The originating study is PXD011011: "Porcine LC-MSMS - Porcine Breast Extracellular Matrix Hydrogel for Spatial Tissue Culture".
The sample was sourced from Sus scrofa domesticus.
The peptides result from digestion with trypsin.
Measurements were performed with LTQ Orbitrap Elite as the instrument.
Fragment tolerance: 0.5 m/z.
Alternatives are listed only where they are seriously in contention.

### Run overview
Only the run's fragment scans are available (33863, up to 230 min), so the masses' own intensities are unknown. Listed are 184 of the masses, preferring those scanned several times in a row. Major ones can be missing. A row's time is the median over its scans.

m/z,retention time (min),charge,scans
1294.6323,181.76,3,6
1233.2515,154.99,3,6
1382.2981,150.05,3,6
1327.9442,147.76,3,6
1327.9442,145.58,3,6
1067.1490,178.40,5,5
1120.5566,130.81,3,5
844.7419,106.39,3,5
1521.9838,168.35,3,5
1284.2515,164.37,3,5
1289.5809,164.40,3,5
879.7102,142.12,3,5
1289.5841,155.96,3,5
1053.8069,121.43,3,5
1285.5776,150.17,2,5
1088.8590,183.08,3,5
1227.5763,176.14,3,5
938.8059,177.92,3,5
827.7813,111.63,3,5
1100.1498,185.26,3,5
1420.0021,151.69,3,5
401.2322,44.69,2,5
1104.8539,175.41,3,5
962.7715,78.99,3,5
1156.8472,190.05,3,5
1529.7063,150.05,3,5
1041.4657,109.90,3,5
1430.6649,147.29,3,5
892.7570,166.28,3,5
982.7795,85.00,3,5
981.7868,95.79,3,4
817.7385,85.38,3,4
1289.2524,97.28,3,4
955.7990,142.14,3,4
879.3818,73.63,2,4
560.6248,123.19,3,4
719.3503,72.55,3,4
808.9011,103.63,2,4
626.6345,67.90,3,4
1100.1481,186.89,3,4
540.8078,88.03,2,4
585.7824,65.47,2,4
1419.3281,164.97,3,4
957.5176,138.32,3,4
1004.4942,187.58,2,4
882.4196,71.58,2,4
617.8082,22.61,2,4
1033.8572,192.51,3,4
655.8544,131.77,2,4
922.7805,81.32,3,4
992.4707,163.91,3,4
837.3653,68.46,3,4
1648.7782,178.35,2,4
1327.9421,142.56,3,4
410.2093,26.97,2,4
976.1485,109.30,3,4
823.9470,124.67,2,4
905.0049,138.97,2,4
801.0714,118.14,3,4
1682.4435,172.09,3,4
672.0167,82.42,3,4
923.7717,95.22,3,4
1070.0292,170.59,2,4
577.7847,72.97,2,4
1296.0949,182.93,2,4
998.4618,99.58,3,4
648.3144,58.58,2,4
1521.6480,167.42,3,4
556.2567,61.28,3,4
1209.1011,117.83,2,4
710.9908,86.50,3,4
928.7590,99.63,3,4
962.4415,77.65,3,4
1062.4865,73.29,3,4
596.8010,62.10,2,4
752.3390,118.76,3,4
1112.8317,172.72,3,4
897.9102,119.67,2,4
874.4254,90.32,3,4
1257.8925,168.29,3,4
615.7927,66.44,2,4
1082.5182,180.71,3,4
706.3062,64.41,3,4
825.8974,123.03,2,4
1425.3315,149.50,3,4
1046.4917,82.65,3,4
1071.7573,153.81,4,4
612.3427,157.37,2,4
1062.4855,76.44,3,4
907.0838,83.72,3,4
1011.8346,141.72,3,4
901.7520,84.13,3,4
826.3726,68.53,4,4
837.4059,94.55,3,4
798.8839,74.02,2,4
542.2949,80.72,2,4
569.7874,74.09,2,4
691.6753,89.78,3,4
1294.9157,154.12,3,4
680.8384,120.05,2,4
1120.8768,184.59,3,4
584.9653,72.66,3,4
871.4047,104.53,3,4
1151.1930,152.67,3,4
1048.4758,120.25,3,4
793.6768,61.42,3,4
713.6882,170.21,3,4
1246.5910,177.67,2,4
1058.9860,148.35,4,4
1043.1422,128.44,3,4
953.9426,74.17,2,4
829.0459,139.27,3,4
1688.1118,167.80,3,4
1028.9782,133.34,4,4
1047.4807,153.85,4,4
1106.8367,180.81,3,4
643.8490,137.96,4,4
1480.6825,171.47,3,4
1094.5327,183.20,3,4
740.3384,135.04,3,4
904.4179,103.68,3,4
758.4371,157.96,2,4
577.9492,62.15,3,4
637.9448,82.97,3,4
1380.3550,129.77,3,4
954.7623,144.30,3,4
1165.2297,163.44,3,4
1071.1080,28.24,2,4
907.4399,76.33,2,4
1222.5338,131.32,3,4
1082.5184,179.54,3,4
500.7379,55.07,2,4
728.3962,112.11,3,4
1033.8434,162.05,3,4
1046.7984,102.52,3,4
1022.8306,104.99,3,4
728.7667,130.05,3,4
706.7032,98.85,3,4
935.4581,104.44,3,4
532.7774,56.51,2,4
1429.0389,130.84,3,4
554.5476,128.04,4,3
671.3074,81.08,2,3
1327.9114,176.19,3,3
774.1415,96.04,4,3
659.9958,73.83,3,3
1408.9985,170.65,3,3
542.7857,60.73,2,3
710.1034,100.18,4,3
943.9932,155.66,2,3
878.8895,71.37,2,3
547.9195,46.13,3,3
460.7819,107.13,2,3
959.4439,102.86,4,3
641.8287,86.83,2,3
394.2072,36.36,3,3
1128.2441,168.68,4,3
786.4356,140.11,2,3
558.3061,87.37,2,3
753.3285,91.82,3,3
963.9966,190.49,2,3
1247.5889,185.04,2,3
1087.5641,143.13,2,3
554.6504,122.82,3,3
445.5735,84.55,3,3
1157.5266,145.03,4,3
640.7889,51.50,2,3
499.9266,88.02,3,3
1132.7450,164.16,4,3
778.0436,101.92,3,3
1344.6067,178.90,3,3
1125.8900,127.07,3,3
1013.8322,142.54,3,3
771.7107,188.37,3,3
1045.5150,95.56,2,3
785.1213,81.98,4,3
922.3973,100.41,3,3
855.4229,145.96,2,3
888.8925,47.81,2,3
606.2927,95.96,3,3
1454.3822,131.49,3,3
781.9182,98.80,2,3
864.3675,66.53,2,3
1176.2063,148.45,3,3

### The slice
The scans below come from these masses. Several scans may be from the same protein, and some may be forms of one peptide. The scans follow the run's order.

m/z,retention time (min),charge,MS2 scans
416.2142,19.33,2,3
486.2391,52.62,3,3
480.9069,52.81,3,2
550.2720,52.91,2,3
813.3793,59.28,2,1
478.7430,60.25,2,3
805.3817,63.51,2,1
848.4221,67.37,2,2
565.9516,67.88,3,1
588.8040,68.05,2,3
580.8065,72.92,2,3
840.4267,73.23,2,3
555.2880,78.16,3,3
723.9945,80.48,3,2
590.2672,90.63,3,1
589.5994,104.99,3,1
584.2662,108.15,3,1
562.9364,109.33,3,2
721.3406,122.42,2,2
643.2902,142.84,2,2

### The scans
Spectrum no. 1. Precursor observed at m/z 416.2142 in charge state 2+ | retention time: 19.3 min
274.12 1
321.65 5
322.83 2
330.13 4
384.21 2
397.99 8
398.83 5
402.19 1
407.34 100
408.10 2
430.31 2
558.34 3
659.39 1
Peak labels:
430.31  y4
558.34  y6
330.13  y7(2+)
274.12  b3
402.19  b5
384.21  b5-H2O
407.34  precursor-H2O(2+)
What it could be:
* GDTGAP[Oxidation]GLK 40%
Protein: Collagen type III alpha 1 chain (COL3A1, A0A8D2BLC3), if the peptide is right

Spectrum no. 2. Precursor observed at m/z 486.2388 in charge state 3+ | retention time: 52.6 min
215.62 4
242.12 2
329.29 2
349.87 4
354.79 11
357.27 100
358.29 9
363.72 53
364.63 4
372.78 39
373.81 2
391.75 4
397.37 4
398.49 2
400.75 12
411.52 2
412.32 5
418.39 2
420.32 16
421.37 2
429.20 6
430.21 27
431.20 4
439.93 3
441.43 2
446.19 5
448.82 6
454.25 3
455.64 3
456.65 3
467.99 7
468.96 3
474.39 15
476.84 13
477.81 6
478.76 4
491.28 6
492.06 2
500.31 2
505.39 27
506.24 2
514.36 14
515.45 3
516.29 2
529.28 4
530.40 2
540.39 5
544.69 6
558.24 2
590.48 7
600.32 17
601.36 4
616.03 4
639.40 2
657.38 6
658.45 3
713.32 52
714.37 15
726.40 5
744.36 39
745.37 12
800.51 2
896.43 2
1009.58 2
Peak labels:
430.21  y4
215.62  y4(2+)
713.32  y7
357.27  y7(2+)
800.51  y8
400.75  y8(2+)
657.38  b7
329.29  b7(2+)
744.36  b8
372.78  b8(2+)
514.36  b11(2+)
242.12  y2-H2O
363.72  b8-H2O(2+)
896.43  b10-H2O
505.39  b11-H2O(2+)
420.32  b9-H2O(2+) or y9-H2O(2+)
600.32  y6 or b6
431.20  y4 13C
658.45  b7 13C
714.37  y7 13C
745.37  b8 13C
What it could be:
* GERGEAGSP[Oxidation]GIP[Oxidation]GP[Oxidation]K 65%
Protein: Collagen type III alpha 1 chain (COL3A1, A0A8D2BLC3), if the peptide is right

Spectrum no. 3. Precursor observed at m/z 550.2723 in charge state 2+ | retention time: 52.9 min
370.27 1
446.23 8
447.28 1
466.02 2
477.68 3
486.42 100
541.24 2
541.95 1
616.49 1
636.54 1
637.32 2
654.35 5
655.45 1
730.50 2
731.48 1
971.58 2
Peak labels:
446.23  y4
486.42  y10(2+)
654.35  b8
637.32  b8-NH3
447.28  y4 13C
655.45  b8 13C
What it could be:
* GAP[Oxidation]GANGLP[Oxidation]GEK 40%
Protein: Collagen type III alpha 1 chain (COL3A1, A0A8D2BLC3), if the peptide is right

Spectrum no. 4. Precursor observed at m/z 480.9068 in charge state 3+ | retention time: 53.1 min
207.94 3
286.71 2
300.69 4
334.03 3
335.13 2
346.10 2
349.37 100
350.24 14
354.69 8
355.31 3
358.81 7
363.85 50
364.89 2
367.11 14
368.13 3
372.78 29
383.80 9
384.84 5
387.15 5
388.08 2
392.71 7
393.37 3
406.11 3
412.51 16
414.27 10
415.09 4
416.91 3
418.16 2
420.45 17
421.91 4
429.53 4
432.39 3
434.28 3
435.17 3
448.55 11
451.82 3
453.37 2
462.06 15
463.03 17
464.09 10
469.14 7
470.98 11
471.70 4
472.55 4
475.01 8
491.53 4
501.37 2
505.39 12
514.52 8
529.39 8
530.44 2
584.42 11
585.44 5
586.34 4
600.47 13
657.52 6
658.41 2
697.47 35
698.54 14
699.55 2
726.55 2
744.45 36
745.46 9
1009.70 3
Peak labels:
414.27  y4
584.42  y6
697.47  y7
349.37  y7(2+)
462.06  y14(3+)
529.39  b5
600.47  b6
300.69  b6(2+)
657.52  b7
744.45  b8
372.78  b8(2+)
514.52  b11(2+)
383.80  y8-H2O(2+)
412.51  y9-H2O(2+)
363.85  b8-H2O(2+)
420.45  b9-H2O(2+)
505.39  b11-H2O(2+)
501.37  a5
415.09  y4 13C
530.44  b5 13C
585.44  y6 13C
658.41  b7 13C
698.54  y7 13C
745.46  b8 13C
What it could be:
* GERGEAGSP[Oxidation]GIP[Oxidation]GPK 35%
Protein: Collagen type III alpha 1 chain (COL3A1, A0A8D2BLC3), if the peptide is right

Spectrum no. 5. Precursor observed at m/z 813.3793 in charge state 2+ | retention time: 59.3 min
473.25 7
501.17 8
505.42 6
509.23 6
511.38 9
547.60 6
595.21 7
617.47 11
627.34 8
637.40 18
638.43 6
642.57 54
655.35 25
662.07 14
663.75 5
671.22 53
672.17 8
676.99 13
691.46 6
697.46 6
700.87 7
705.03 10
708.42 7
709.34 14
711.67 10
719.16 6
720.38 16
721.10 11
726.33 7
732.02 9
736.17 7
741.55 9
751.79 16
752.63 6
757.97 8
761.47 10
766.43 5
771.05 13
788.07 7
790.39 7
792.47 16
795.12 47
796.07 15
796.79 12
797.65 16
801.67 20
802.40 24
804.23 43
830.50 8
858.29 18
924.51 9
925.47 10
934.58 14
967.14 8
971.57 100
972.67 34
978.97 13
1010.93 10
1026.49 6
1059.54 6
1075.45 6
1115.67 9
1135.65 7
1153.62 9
Peak labels:
473.25  y4
617.47  y6
801.67  y8
971.57  y10
1115.67  y12
642.57  y14(2+)
671.22  y15(2+)
511.38  b6
655.35  b8
1153.62  b14
637.40  b8-H2O
1135.65  b14-H2O
627.34  a8
804.23  precursor-H2O(2+)
638.43  b8-H2O 13C
972.67  y10 13C
What it could be:
* GEVGPAGSP[Oxidation]GPSGSP[Oxidation]GQR 75%
Protein: Collagen type III alpha 1 chain (COL3A1, A0A8D2BLC3), if the peptide is right

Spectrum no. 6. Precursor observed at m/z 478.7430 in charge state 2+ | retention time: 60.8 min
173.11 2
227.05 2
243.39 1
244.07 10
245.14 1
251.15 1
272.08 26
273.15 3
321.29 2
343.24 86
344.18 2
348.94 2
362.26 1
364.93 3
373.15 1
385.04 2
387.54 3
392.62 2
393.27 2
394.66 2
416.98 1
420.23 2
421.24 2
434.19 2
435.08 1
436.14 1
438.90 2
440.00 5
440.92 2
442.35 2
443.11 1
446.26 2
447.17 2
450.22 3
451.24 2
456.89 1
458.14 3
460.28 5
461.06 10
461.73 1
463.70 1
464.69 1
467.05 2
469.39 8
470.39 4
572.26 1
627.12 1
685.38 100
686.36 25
Peak labels:
458.14  y4
685.38  y7
343.24  y7(2+)
272.08  b3
385.04  b4
244.07  a3
469.39  precursor-H2O(2+)
686.36  y7 13C
What it could be:
* DGVP[Oxidation]GGP[Oxidation]GLR 75%
Protein: Collagen type III alpha 1 chain (COL3A1, A0A8D2BLC3), if the peptide is right

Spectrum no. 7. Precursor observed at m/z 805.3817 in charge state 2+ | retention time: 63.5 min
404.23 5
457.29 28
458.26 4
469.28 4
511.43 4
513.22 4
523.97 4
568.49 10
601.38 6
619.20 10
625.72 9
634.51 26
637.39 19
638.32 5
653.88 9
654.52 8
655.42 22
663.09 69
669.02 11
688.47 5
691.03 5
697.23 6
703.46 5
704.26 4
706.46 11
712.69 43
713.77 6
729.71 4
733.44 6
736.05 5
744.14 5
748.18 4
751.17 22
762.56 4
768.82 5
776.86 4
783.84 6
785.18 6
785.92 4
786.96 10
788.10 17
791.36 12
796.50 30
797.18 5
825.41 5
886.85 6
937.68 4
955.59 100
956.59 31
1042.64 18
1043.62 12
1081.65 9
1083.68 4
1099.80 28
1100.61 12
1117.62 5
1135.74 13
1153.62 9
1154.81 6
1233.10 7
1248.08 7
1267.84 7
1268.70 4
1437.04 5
Peak labels:
457.29  y4
601.38  y6
688.47  y7
955.59  y10
1042.64  y11
1099.80  y12
1267.84  y14
634.51  y14(2+)
663.09  y15(2+)
712.69  y16(2+)
511.43  b6
568.49  b7
655.42  b8
1153.62  b14
937.68  y10-H2O
1081.65  y12-H2O
653.88  y15-H2O(2+)
637.39  b8-H2O
1135.74  b14-H2O
796.50  precursor-H2O(2+)
458.26  y4 13C
638.32  b8-H2O 13C
956.59  y10 13C
1043.62  y11 13C
1100.61  y12 13C
1154.81  b14 13C
1268.70  y14 13C
What it could be:
* GEVGPAGSP[Oxidation]GPSGSPGQR 70%
Protein: Collagen type III alpha 1 chain (COL3A1, A0A8D2BLC3), if the peptide is right

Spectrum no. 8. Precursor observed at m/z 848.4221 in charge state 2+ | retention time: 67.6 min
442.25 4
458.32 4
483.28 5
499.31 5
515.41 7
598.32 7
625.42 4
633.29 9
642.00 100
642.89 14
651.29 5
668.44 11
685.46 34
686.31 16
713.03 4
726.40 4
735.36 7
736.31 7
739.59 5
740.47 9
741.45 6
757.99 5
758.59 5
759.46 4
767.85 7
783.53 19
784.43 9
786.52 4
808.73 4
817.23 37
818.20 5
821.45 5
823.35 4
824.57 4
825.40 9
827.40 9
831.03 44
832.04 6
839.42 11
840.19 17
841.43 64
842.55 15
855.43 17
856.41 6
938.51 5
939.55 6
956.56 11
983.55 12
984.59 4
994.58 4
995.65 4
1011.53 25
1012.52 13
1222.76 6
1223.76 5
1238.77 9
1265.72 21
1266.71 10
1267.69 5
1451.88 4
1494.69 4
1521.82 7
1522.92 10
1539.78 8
Peak labels:
458.32  y4
515.41  y5
685.46  y7
841.43  y9
956.56  y10
642.00  y13(2+)
1539.78  y16
740.47  b8
855.43  b9
1011.53  b11
1238.77  b14
668.44  y7-NH3
824.57  y9-NH3
938.51  y10-H2O
939.55  y10-NH3
1265.72  y13-NH3
994.58  b11-NH3
499.31  a6
983.55  a11
839.42  precursor-H2O(2+)
686.31  y7 13C
842.55  y9 13C
856.41  b9 13C
1012.52  b11 13C
1266.71  y13-NH3 13C
What it could be:
* GVAGEP[Oxidation]GRDGVP[Oxidation]GGP[Oxidation]GLR 70%
Protein: Collagen type III alpha 1 chain (COL3A1, A0A8D2BLC3), if the peptide is right

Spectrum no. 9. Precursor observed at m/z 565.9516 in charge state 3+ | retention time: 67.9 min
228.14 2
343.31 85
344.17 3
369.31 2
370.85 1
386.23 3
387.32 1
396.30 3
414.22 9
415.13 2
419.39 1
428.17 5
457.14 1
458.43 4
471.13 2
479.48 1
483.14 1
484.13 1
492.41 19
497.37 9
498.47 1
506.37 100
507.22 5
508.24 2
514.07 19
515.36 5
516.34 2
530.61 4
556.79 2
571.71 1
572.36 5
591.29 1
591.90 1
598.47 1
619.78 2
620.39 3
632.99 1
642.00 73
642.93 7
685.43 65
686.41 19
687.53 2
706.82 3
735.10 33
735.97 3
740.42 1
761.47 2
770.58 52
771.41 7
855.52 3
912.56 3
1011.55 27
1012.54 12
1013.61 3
Peak labels:
458.43  y4
515.36  y5
572.36  y6
685.43  y7
343.31  y7(2+)
642.00  y13(2+)
735.10  y15(2+)
770.58  y16(2+)
514.07  y16(3+)
414.22  b5
855.52  b9
428.17  b9(2+)
912.56  b10
1011.55  b11
506.37  b11(2+)
396.30  b5-H2O
386.23  a5
497.37  y5-H2O or b11-H2O(2+)
415.13  b5 13C
686.41  y7 13C
1012.54  b11 13C
What it could be:
* GVAGEP[Oxidation]GRDGVP[Oxidation]GGP[Oxidation]GLR 75%
Protein: Collagen type III alpha 1 chain (COL3A1, A0A8D2BLC3), if the peptide is right

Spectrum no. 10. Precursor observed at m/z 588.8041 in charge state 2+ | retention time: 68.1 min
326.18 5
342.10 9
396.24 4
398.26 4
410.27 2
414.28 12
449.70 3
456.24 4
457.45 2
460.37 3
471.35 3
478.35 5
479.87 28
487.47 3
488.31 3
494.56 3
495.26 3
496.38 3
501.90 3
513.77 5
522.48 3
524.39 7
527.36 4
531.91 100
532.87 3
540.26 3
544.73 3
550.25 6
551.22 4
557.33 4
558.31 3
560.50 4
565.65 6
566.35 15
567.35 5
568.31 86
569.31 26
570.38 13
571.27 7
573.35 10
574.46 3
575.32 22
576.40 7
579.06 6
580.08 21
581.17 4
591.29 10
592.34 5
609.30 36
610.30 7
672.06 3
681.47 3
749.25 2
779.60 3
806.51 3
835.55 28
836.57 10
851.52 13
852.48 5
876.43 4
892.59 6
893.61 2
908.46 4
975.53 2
Peak labels:
414.28  y4
471.35  y5
568.31  y6
681.47  y7
851.52  y9
908.46  y10
531.91  y12(2+)
326.18  b5
496.38  b7
609.30  b8
396.24  y4-H2O
591.29  b8-H2O
580.08  precursor-H2O(2+)
569.31  y6 13C
592.34  b8-H2O 13C
610.30  b8 13C
852.48  y9 13C
What it could be:
* GGPGGP[Oxidation]GLPGPP[Oxidation]GK 20%
* GGPGGP[Oxidation]GLP[Oxidation]GPPGK 20%
* GGP[Oxidation]GGPGLPGPP[Oxidation]GK 15%
* GGP[Oxidation]GGPGLP[Oxidation]GPPGK 10%
Protein: Collagen type III alpha 1 chain (COL3A1, A0A8D2BLC3), if the peptide is right

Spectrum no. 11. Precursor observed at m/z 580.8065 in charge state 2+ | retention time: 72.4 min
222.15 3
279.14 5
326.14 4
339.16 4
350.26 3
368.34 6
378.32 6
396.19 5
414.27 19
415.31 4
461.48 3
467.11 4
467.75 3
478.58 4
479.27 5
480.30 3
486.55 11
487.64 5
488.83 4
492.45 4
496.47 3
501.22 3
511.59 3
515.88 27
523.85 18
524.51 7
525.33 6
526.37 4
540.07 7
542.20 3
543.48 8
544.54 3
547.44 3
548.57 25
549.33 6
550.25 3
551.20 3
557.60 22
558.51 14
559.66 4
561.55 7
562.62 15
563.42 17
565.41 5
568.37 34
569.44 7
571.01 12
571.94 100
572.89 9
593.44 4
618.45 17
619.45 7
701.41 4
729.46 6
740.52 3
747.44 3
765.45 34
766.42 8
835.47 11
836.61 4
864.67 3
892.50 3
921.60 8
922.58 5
Peak labels:
414.27  y4
568.37  y6
835.47  y9
892.50  y10
523.85  y12(2+)
326.14  b5
593.44  b8
747.44  b10
729.46  b10-H2O
571.94  precursor-H2O(2+)
415.31  y4 13C
569.44  y6 13C
836.61  y9 13C
What it could be:
* GGPGGPGLPGPP[Oxidation]GK 35%
Protein: Collagen type III alpha 1 chain (COL3A1, A0A8D2BLC3), if the peptide is right

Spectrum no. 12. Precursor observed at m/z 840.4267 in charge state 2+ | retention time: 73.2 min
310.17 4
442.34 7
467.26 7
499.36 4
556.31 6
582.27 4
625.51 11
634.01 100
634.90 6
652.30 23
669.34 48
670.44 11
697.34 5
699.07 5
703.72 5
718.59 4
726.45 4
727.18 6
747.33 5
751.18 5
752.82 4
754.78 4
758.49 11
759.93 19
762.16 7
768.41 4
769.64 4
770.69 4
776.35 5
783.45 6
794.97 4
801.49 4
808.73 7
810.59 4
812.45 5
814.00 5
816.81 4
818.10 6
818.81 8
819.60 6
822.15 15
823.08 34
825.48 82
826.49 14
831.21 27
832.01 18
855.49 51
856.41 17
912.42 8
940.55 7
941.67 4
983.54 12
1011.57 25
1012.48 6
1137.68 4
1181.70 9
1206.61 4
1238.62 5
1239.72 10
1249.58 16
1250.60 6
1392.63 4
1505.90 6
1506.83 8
Peak labels:
442.34  y4
669.34  y7
768.41  y8
825.48  y9
940.55  y10
634.01  y13(2+)
855.49  b9
912.42  b10
1011.57  b11
1181.70  b13
1238.62  b14
1392.63  b16
652.30  y7-NH3
1506.83  y16-NH3
983.54  a11
831.21  precursor-H2O(2+)
670.44  y7 13C
826.49  y9 13C
856.41  b9 13C
941.67  y10 13C
1012.48  b11 13C
What it could be:
* GVAGEP[Oxidation]GRDGVP[Oxidation]GGPGLR 70%
Protein: Collagen type III alpha 1 chain (COL3A1, A0A8D2BLC3), if the peptide is right

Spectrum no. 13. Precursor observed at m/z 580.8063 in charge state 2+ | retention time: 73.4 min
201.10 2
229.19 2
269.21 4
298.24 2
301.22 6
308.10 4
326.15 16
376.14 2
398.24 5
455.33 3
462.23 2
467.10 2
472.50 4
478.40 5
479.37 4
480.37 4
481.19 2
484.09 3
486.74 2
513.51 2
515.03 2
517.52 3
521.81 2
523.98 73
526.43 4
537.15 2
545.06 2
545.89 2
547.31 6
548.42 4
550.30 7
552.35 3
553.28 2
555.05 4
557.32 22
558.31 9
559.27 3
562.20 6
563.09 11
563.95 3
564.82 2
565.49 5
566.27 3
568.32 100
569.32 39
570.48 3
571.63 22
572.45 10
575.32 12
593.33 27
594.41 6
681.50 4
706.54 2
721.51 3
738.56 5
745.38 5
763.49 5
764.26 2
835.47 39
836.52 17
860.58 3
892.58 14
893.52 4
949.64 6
Peak labels:
301.22  y3
398.24  y4
455.33  y5
568.32  y6
681.50  y7
738.56  y8
835.47  y9
892.58  y10
949.64  y11
523.98  y12(2+)
552.35  y13(2+)
269.21  b4
326.15  b5
480.37  b7
593.33  b8
763.49  b10
860.58  b11
550.30  y6-H2O
308.10  b5-H2O
462.23  b7-H2O
575.32  b8-H2O
745.38  b10-H2O
298.24  a5
571.63  precursor-H2O(2+)
569.32  y6 13C
594.41  b8 13C
836.52  y9 13C
893.52  y10 13C
What it could be:
* GGPGGPGLP[Oxidation]GPPGK 90%
Protein: Collagen type III alpha 1 chain (COL3A1, A0A8D2BLC3)

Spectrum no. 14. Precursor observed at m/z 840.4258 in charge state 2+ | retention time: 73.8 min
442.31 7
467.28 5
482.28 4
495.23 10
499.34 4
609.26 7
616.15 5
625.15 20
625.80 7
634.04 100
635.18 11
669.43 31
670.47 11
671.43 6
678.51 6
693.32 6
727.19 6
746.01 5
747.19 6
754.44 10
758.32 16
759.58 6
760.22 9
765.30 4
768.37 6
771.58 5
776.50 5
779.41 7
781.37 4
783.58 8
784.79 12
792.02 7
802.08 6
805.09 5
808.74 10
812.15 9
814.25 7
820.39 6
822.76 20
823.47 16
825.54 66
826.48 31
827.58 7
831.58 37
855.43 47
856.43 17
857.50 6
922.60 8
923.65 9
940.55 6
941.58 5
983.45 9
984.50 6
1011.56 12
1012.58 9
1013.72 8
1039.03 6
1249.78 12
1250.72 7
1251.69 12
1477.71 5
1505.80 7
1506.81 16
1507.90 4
Peak labels:
442.31  y4
669.43  y7
768.37  y8
825.54  y9
940.55  y10
634.04  y13(2+)
812.15  y17(2+)
855.43  b9
1011.56  b11
482.28  y5-NH3
922.60  y10-H2O
923.65  y10-NH3
1249.78  y13-NH3
625.15  y13-H2O(2+)
1506.81  y16-NH3
983.45  a11
1477.71  a17
831.58  precursor-H2O(2+)
670.47  y7 13C
826.48  y9 13C
856.43  b9 13C
1012.58  b11 13C
1250.72  y13-NH3 13C
1507.90  y16-NH3 13C
What it could be:
* GVAGEP[Oxidation]GRDGVP[Oxidation]GGPGLR 70%
Protein: Collagen type III alpha 1 chain (COL3A1, A0A8D2BLC3), if the peptide is right

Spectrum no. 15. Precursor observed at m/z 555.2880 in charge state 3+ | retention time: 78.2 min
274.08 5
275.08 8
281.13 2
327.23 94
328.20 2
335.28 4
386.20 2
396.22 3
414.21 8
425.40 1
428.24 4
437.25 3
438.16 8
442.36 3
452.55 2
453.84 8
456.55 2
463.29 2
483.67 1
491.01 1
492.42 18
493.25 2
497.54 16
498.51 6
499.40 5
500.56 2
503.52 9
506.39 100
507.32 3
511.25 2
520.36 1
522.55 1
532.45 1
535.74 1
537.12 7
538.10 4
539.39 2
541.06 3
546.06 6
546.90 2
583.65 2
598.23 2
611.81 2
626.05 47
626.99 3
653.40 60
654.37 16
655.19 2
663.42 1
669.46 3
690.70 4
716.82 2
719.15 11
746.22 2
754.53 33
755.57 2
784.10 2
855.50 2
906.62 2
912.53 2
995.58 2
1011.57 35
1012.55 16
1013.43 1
Peak labels:
442.36  y4
653.40  y7
541.06  y11(2+)
626.05  y13(2+)
690.70  y14(2+)
719.15  y15(2+)
754.53  y16(2+)
503.52  y16(3+)
414.21  b5
855.50  b9
428.24  b9(2+)
1011.57  b11
506.39  b11(2+)
611.81  b14(2+)
453.84  y10-H2O(2+)
327.23  y3-H2O or y7(2+)
497.54  b11-H2O(2+) or y16-H2O(3+)
654.37  y7 13C
1012.55  b11 13C
What it could be:
* GVAGEP[Oxidation]GRDGVPGGPGLR 65%
Protein: Collagen type III alpha 1 chain (COL3A1, A0A8D2BLC3), if the peptide is right

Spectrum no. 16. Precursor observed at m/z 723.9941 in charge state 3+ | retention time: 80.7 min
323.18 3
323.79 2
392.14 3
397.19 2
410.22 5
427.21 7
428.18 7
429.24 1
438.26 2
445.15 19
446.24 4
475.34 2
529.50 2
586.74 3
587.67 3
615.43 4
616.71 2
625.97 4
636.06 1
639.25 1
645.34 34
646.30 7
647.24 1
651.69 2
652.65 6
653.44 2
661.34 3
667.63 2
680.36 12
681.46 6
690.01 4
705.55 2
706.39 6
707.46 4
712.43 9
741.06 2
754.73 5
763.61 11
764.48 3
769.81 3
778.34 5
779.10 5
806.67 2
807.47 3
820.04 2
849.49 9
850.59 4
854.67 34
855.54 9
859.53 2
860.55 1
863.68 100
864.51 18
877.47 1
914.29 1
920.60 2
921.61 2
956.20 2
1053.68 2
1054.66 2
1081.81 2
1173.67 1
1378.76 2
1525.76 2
Peak labels:
475.34  y5
645.34  y7
323.18  y7(2+)
849.49  y9
920.60  y10
778.34  y17(2+)
863.68  y19(2+)
445.15  b5
615.43  b7
712.43  b8
625.97  b14(2+)
661.34  b15(2+)
1378.76  b16
690.01  b16(2+)
1525.76  b17
763.61  b17(2+)
854.67  y19-H2O(2+)
427.21  b5-H2O
428.18  b5-NH3
429.24  b5-NH3 13C
446.24  b5 13C
646.30  y7 13C
850.59  y9 13C
What it could be:
* GSDGQP[Oxidation]GPP[Oxidation]GPP[Oxidation]GTAGFP[Oxidation]GSP[Oxidation]GAK 50%
* GSDGQP[Oxidation]GPPGP[Oxidation]P[Oxidation]GTAGFP[Oxidation]GSP[Oxidation]GAK 20%
Protein: Collagen type III alpha 1 chain (COL3A1, A0A8D2BLC3), if the peptide is right

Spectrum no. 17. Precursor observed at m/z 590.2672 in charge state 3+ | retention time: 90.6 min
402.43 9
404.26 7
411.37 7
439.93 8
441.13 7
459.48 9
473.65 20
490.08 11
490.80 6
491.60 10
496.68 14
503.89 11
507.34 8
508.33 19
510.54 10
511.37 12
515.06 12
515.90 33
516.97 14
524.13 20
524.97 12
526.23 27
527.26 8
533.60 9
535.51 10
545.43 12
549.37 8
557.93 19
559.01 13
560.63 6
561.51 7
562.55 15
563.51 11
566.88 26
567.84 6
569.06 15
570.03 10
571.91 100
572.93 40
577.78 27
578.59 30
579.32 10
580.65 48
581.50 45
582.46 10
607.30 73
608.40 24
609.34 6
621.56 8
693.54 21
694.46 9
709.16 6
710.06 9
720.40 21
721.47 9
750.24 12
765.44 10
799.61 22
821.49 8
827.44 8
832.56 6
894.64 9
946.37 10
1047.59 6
Peak labels:
508.33  y4
607.30  y5
720.40  y6
821.49  y7
411.37  y7(2+)
946.37  b8
473.65  b8(2+)
1047.59  b9
580.65  b10(2+)
571.91  b10-H2O(2+)
608.40  y5 13C
721.47  y6 13C
What it could be:
* FDM[Oxidation]HGDINTIVC[Carbamidomethyl]NSK isolated at M+2 85%
* FDMH[Oxidation]GDINTIVC[Carbamidomethyl]NSK isolated at M+2 10%
Protein: Galectin-1 (LGALS1, Q49I35)

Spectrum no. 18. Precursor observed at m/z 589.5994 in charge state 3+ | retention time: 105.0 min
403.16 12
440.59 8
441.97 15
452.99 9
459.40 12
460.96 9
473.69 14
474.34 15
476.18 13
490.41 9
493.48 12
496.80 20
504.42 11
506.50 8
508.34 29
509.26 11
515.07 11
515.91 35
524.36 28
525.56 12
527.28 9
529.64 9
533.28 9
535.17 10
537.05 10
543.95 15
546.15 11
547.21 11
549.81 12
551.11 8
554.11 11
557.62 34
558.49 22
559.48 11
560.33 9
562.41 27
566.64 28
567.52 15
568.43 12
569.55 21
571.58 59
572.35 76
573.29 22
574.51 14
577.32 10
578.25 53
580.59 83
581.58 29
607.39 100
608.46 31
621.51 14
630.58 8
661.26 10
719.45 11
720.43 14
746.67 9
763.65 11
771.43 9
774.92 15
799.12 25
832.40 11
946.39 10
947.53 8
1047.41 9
Peak labels:
508.34  y4
607.39  y5
720.43  y6
832.40  b7
946.39  b8
473.69  b8(2+)
1047.41  b9
524.36  b9(2+)
580.59  b10(2+)
630.58  b11(2+)
509.26  y4 13C
608.46  y5 13C
What it could be:
* FDM[Oxidation]HGDINTIVC[Carbamidomethyl]NSK 85%
* FDMH[Oxidation]GDINTIVC[Carbamidomethyl]NSK 15%
Protein: Galectin-1 (LGALS1, Q49I35)

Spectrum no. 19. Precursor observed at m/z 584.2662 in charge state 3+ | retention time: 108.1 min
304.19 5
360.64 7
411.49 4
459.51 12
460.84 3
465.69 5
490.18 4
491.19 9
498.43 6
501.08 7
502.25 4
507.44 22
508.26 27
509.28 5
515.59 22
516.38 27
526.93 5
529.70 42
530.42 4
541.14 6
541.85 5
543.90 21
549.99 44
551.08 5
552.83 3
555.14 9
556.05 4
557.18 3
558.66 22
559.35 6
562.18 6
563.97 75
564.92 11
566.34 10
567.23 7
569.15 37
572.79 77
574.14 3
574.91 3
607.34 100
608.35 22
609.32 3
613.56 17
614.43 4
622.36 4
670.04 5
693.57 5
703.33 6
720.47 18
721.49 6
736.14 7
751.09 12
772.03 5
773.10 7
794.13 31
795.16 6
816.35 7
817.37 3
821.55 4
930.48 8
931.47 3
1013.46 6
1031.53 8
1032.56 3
Against scan 18, this peptide measures about 16.00 Da lighter. Shared peaks include scan 18's y4, y5 and y6. Shifted by that mass, divided by the ion's charge: that scan's b7 to 816.35, b8 to 930.48, b9 to 1031.53, b10(2+) to 572.79, b11(2+) to 622.36.
Peak labels:
508.26  y4
607.34  y5
720.47  y6
821.55  y7
411.49  y7(2+)
703.33  b6
816.35  b7
930.48  b8
1031.53  b9
572.79  b10(2+)
622.36  b11(2+)
459.51  y8-H2O(2+)
1013.46  b9-H2O
507.44  b9-H2O(2+)
563.97  b10-H2O(2+)
613.56  b11-H2O(2+)
491.19  y4-NH3 or y13-H2O(3+)
509.28  y4 13C
608.35  y5 13C
721.49  y6 13C
817.37  b7 13C
931.47  b8 13C
1032.56  b9 13C
What it could be:
* FDMHGDINTIVC[Carbamidomethyl]NSK 90%
Protein: Galectin-1 (LGALS1, Q49I35)

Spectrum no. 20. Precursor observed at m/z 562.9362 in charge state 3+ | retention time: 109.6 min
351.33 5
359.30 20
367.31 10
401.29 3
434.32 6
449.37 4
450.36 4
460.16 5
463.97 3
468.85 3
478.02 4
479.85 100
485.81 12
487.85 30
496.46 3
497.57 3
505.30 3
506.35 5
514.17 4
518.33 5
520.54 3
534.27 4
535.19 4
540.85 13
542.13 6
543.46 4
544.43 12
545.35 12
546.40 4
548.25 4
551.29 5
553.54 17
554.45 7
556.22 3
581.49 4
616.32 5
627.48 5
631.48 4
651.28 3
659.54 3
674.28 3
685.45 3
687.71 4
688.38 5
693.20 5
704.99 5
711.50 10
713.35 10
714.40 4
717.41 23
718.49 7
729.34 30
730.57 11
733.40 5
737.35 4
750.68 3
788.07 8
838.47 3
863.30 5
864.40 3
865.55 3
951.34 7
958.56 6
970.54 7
Peak labels:
434.32  y4
717.41  y7
359.30  y7(2+)
958.56  y10
479.85  y10(2+)
616.32  b7
729.34  b8
970.54  b11
485.81  b11(2+)
718.49  y7 13C
What it could be:
* GEMGP[Oxidation]AGIP[Oxidation]GAP[Oxidation]GLMGAR 20%
* GEM[Oxidation]GPAGIP[Oxidation]GAP[Oxidation]GLMGAR 15%
Protein: Collagen type III alpha 1 chain (COL3A1, A0A8D2BLC3), if the peptide is right

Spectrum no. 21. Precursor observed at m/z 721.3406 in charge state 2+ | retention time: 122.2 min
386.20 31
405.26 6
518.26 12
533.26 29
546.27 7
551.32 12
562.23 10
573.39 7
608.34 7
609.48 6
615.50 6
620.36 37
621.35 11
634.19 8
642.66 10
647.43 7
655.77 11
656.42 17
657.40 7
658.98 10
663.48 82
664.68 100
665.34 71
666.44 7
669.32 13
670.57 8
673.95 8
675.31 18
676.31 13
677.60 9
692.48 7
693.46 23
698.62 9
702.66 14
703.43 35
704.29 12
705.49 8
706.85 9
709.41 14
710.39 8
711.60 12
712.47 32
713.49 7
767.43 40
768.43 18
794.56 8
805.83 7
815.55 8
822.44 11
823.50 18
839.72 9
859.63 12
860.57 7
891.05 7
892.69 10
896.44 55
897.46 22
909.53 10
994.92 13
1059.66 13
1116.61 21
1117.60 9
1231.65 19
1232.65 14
Peak labels:
386.20  y3
533.26  y4
620.36  y5
767.43  y6
896.44  y7
1059.66  y8
1116.61  y9
1231.65  y10
664.68  y11(2+)
546.27  b5
675.31  b6
822.44  b7
909.53  b8
518.26  a5
647.43  a6
712.47  precursor-H2O(2+)
621.35  y5 13C
768.43  y6 13C
897.46  y7 13C
1117.60  y9 13C
1232.65  y10 13C
What it could be:
* LPDGYEFSFPNR 99%
Protein: Galectin-1 (LGALS1, Q49I35)

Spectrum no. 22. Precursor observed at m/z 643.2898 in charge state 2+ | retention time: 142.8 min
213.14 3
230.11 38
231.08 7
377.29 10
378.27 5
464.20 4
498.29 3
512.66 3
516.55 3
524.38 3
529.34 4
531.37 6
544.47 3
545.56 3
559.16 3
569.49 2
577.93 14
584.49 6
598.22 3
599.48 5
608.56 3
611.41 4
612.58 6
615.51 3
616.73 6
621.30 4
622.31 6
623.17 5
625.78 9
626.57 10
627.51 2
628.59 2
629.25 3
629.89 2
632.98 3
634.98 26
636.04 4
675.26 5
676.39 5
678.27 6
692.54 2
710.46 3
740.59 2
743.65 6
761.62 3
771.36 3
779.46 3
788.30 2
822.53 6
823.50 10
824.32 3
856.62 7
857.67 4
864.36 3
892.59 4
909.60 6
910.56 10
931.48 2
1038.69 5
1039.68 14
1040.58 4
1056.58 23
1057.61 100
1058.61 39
Relative to scan 21, the neutral mass is about 156.10 Da lighter. Shared peaks include scan 21's b6, b7 and b8. Moved by the same mass: that scan's y3 to 230.11 (y2 here), y4 to 377.29 (y3 here), y5 to 464.20 (y4 here), y6 to 611.41 (y5 here).
Peak labels:
230.11  y2
377.29  y3
464.20  y4
611.41  y5
675.26  b6
822.53  b7
909.60  b8
1056.58  b9
213.14  y2-NH3
1038.69  b9-H2O
What it could be:
* LPDGYEFSFPN 99%
Protein: Galectin-1 (LGALS1, Q49I35)

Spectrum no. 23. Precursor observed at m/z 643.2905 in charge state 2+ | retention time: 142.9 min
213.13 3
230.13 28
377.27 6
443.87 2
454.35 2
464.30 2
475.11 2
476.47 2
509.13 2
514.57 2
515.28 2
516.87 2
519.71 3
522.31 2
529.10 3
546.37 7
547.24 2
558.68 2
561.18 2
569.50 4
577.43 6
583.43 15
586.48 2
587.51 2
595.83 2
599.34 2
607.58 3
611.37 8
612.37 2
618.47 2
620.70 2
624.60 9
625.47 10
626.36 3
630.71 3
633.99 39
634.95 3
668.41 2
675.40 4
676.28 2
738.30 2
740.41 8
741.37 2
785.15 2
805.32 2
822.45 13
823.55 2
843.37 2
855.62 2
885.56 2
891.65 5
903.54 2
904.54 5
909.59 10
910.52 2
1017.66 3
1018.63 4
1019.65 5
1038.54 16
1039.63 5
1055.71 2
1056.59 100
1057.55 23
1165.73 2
Same precursor as scan 22 and at about the same time. The peaks in common include that scan's b6, b7, b8, b9, y2, y3, y4 and y5.
Peak labels:
230.13  y2
377.27  y3
464.30  y4
611.37  y5
740.41  y6
546.37  b5
675.40  b6
822.45  b7
909.59  b8
1056.59  b9
213.13  y2-NH3
885.56  y7-H2O
1038.54  b9-H2O
633.99  precursor-H2O(2+)
547.24  b5 13C
612.37  y5 13C
676.28  b6 13C
741.37  y6 13C
823.55  b7 13C
910.52  b8 13C
1039.63  b9-H2O 13C
What it could be:
* LPDGYEFSFPN 99%
Protein: Galectin-1 (LGALS1, Q49I35)

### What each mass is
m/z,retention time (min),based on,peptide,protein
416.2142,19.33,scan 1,GDTGAP[Oxidation]GLK (only a guess),"COL3A1, if the peptide is right"
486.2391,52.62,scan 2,GERGEAGSP[Oxidation]GIP[Oxidation]GP[Oxidation]K (uncertain),"COL3A1, if the peptide is right"
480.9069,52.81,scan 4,GERGEAGSP[Oxidation]GIP[Oxidation]GPK (only a guess),"COL3A1, if the peptide is right"
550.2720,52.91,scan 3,GAP[Oxidation]GANGLP[Oxidation]GEK (only a guess),"COL3A1, if the peptide is right"
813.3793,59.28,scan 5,GEVGPAGSP[Oxidation]GPSGSP[Oxidation]GQR (uncertain),"COL3A1, if the peptide is right"
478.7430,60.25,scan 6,DGVP[Oxidation]GGP[Oxidation]GLR (uncertain),"COL3A1, if the peptide is right"
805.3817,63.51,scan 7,GEVGPAGSP[Oxidation]GPSGSPGQR (uncertain),"COL3A1, if the peptide is right"
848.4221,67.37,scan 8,GVAGEP[Oxidation]GRDGVP[Oxidation]GGP[Oxidation]GLR (uncertain),"COL3A1, if the peptide is right"
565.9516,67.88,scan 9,GVAGEP[Oxidation]GRDGVP[Oxidation]GGP[Oxidation]GLR (uncertain),"COL3A1, if the peptide is right"
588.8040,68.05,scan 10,GGPGGP[Oxidation]GLPGPP[Oxidation]GK (only a guess),"COL3A1, if the peptide is right"
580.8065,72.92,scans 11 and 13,GGPGGPGLP[Oxidation]GPPGK,COL3A1
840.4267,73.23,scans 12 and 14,GVAGEP[Oxidation]GRDGVP[Oxidation]GGPGLR (uncertain),"COL3A1, if the peptide is right"
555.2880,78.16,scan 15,GVAGEP[Oxidation]GRDGVPGGPGLR (uncertain),"COL3A1, if the peptide is right"
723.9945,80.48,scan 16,GSDGQP[Oxidation]GPP[Oxidation]GPP[Oxidation]GTAGFP[Oxidation]GSP[Oxidation]GAK (only a guess),"COL3A1, if the peptide is right"
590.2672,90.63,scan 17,FDM[Oxidation]HGDINTIVC[Carbamidomethyl]NSK isolated at M+2 (site uncertain),LGALS1
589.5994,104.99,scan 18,FDM[Oxidation]HGDINTIVC[Carbamidomethyl]NSK (site uncertain),LGALS1
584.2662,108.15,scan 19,FDMHGDINTIVC[Carbamidomethyl]NSK,LGALS1
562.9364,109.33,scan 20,GEMGP[Oxidation]AGIP[Oxidation]GAP[Oxidation]GLMGAR (only a guess),"COL3A1, if the peptide is right"
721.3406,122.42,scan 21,LPDGYEFSFPNR,LGALS1
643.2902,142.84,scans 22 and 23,LPDGYEFSFPN,LGALS1

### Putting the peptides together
- Scans 17, 18, 19, 21, 22 and 23: 3 peptides of Galectin-1 (LGALS1, Q49I35). These scans cover residues 50-64 and 101-112 of its 135 residues.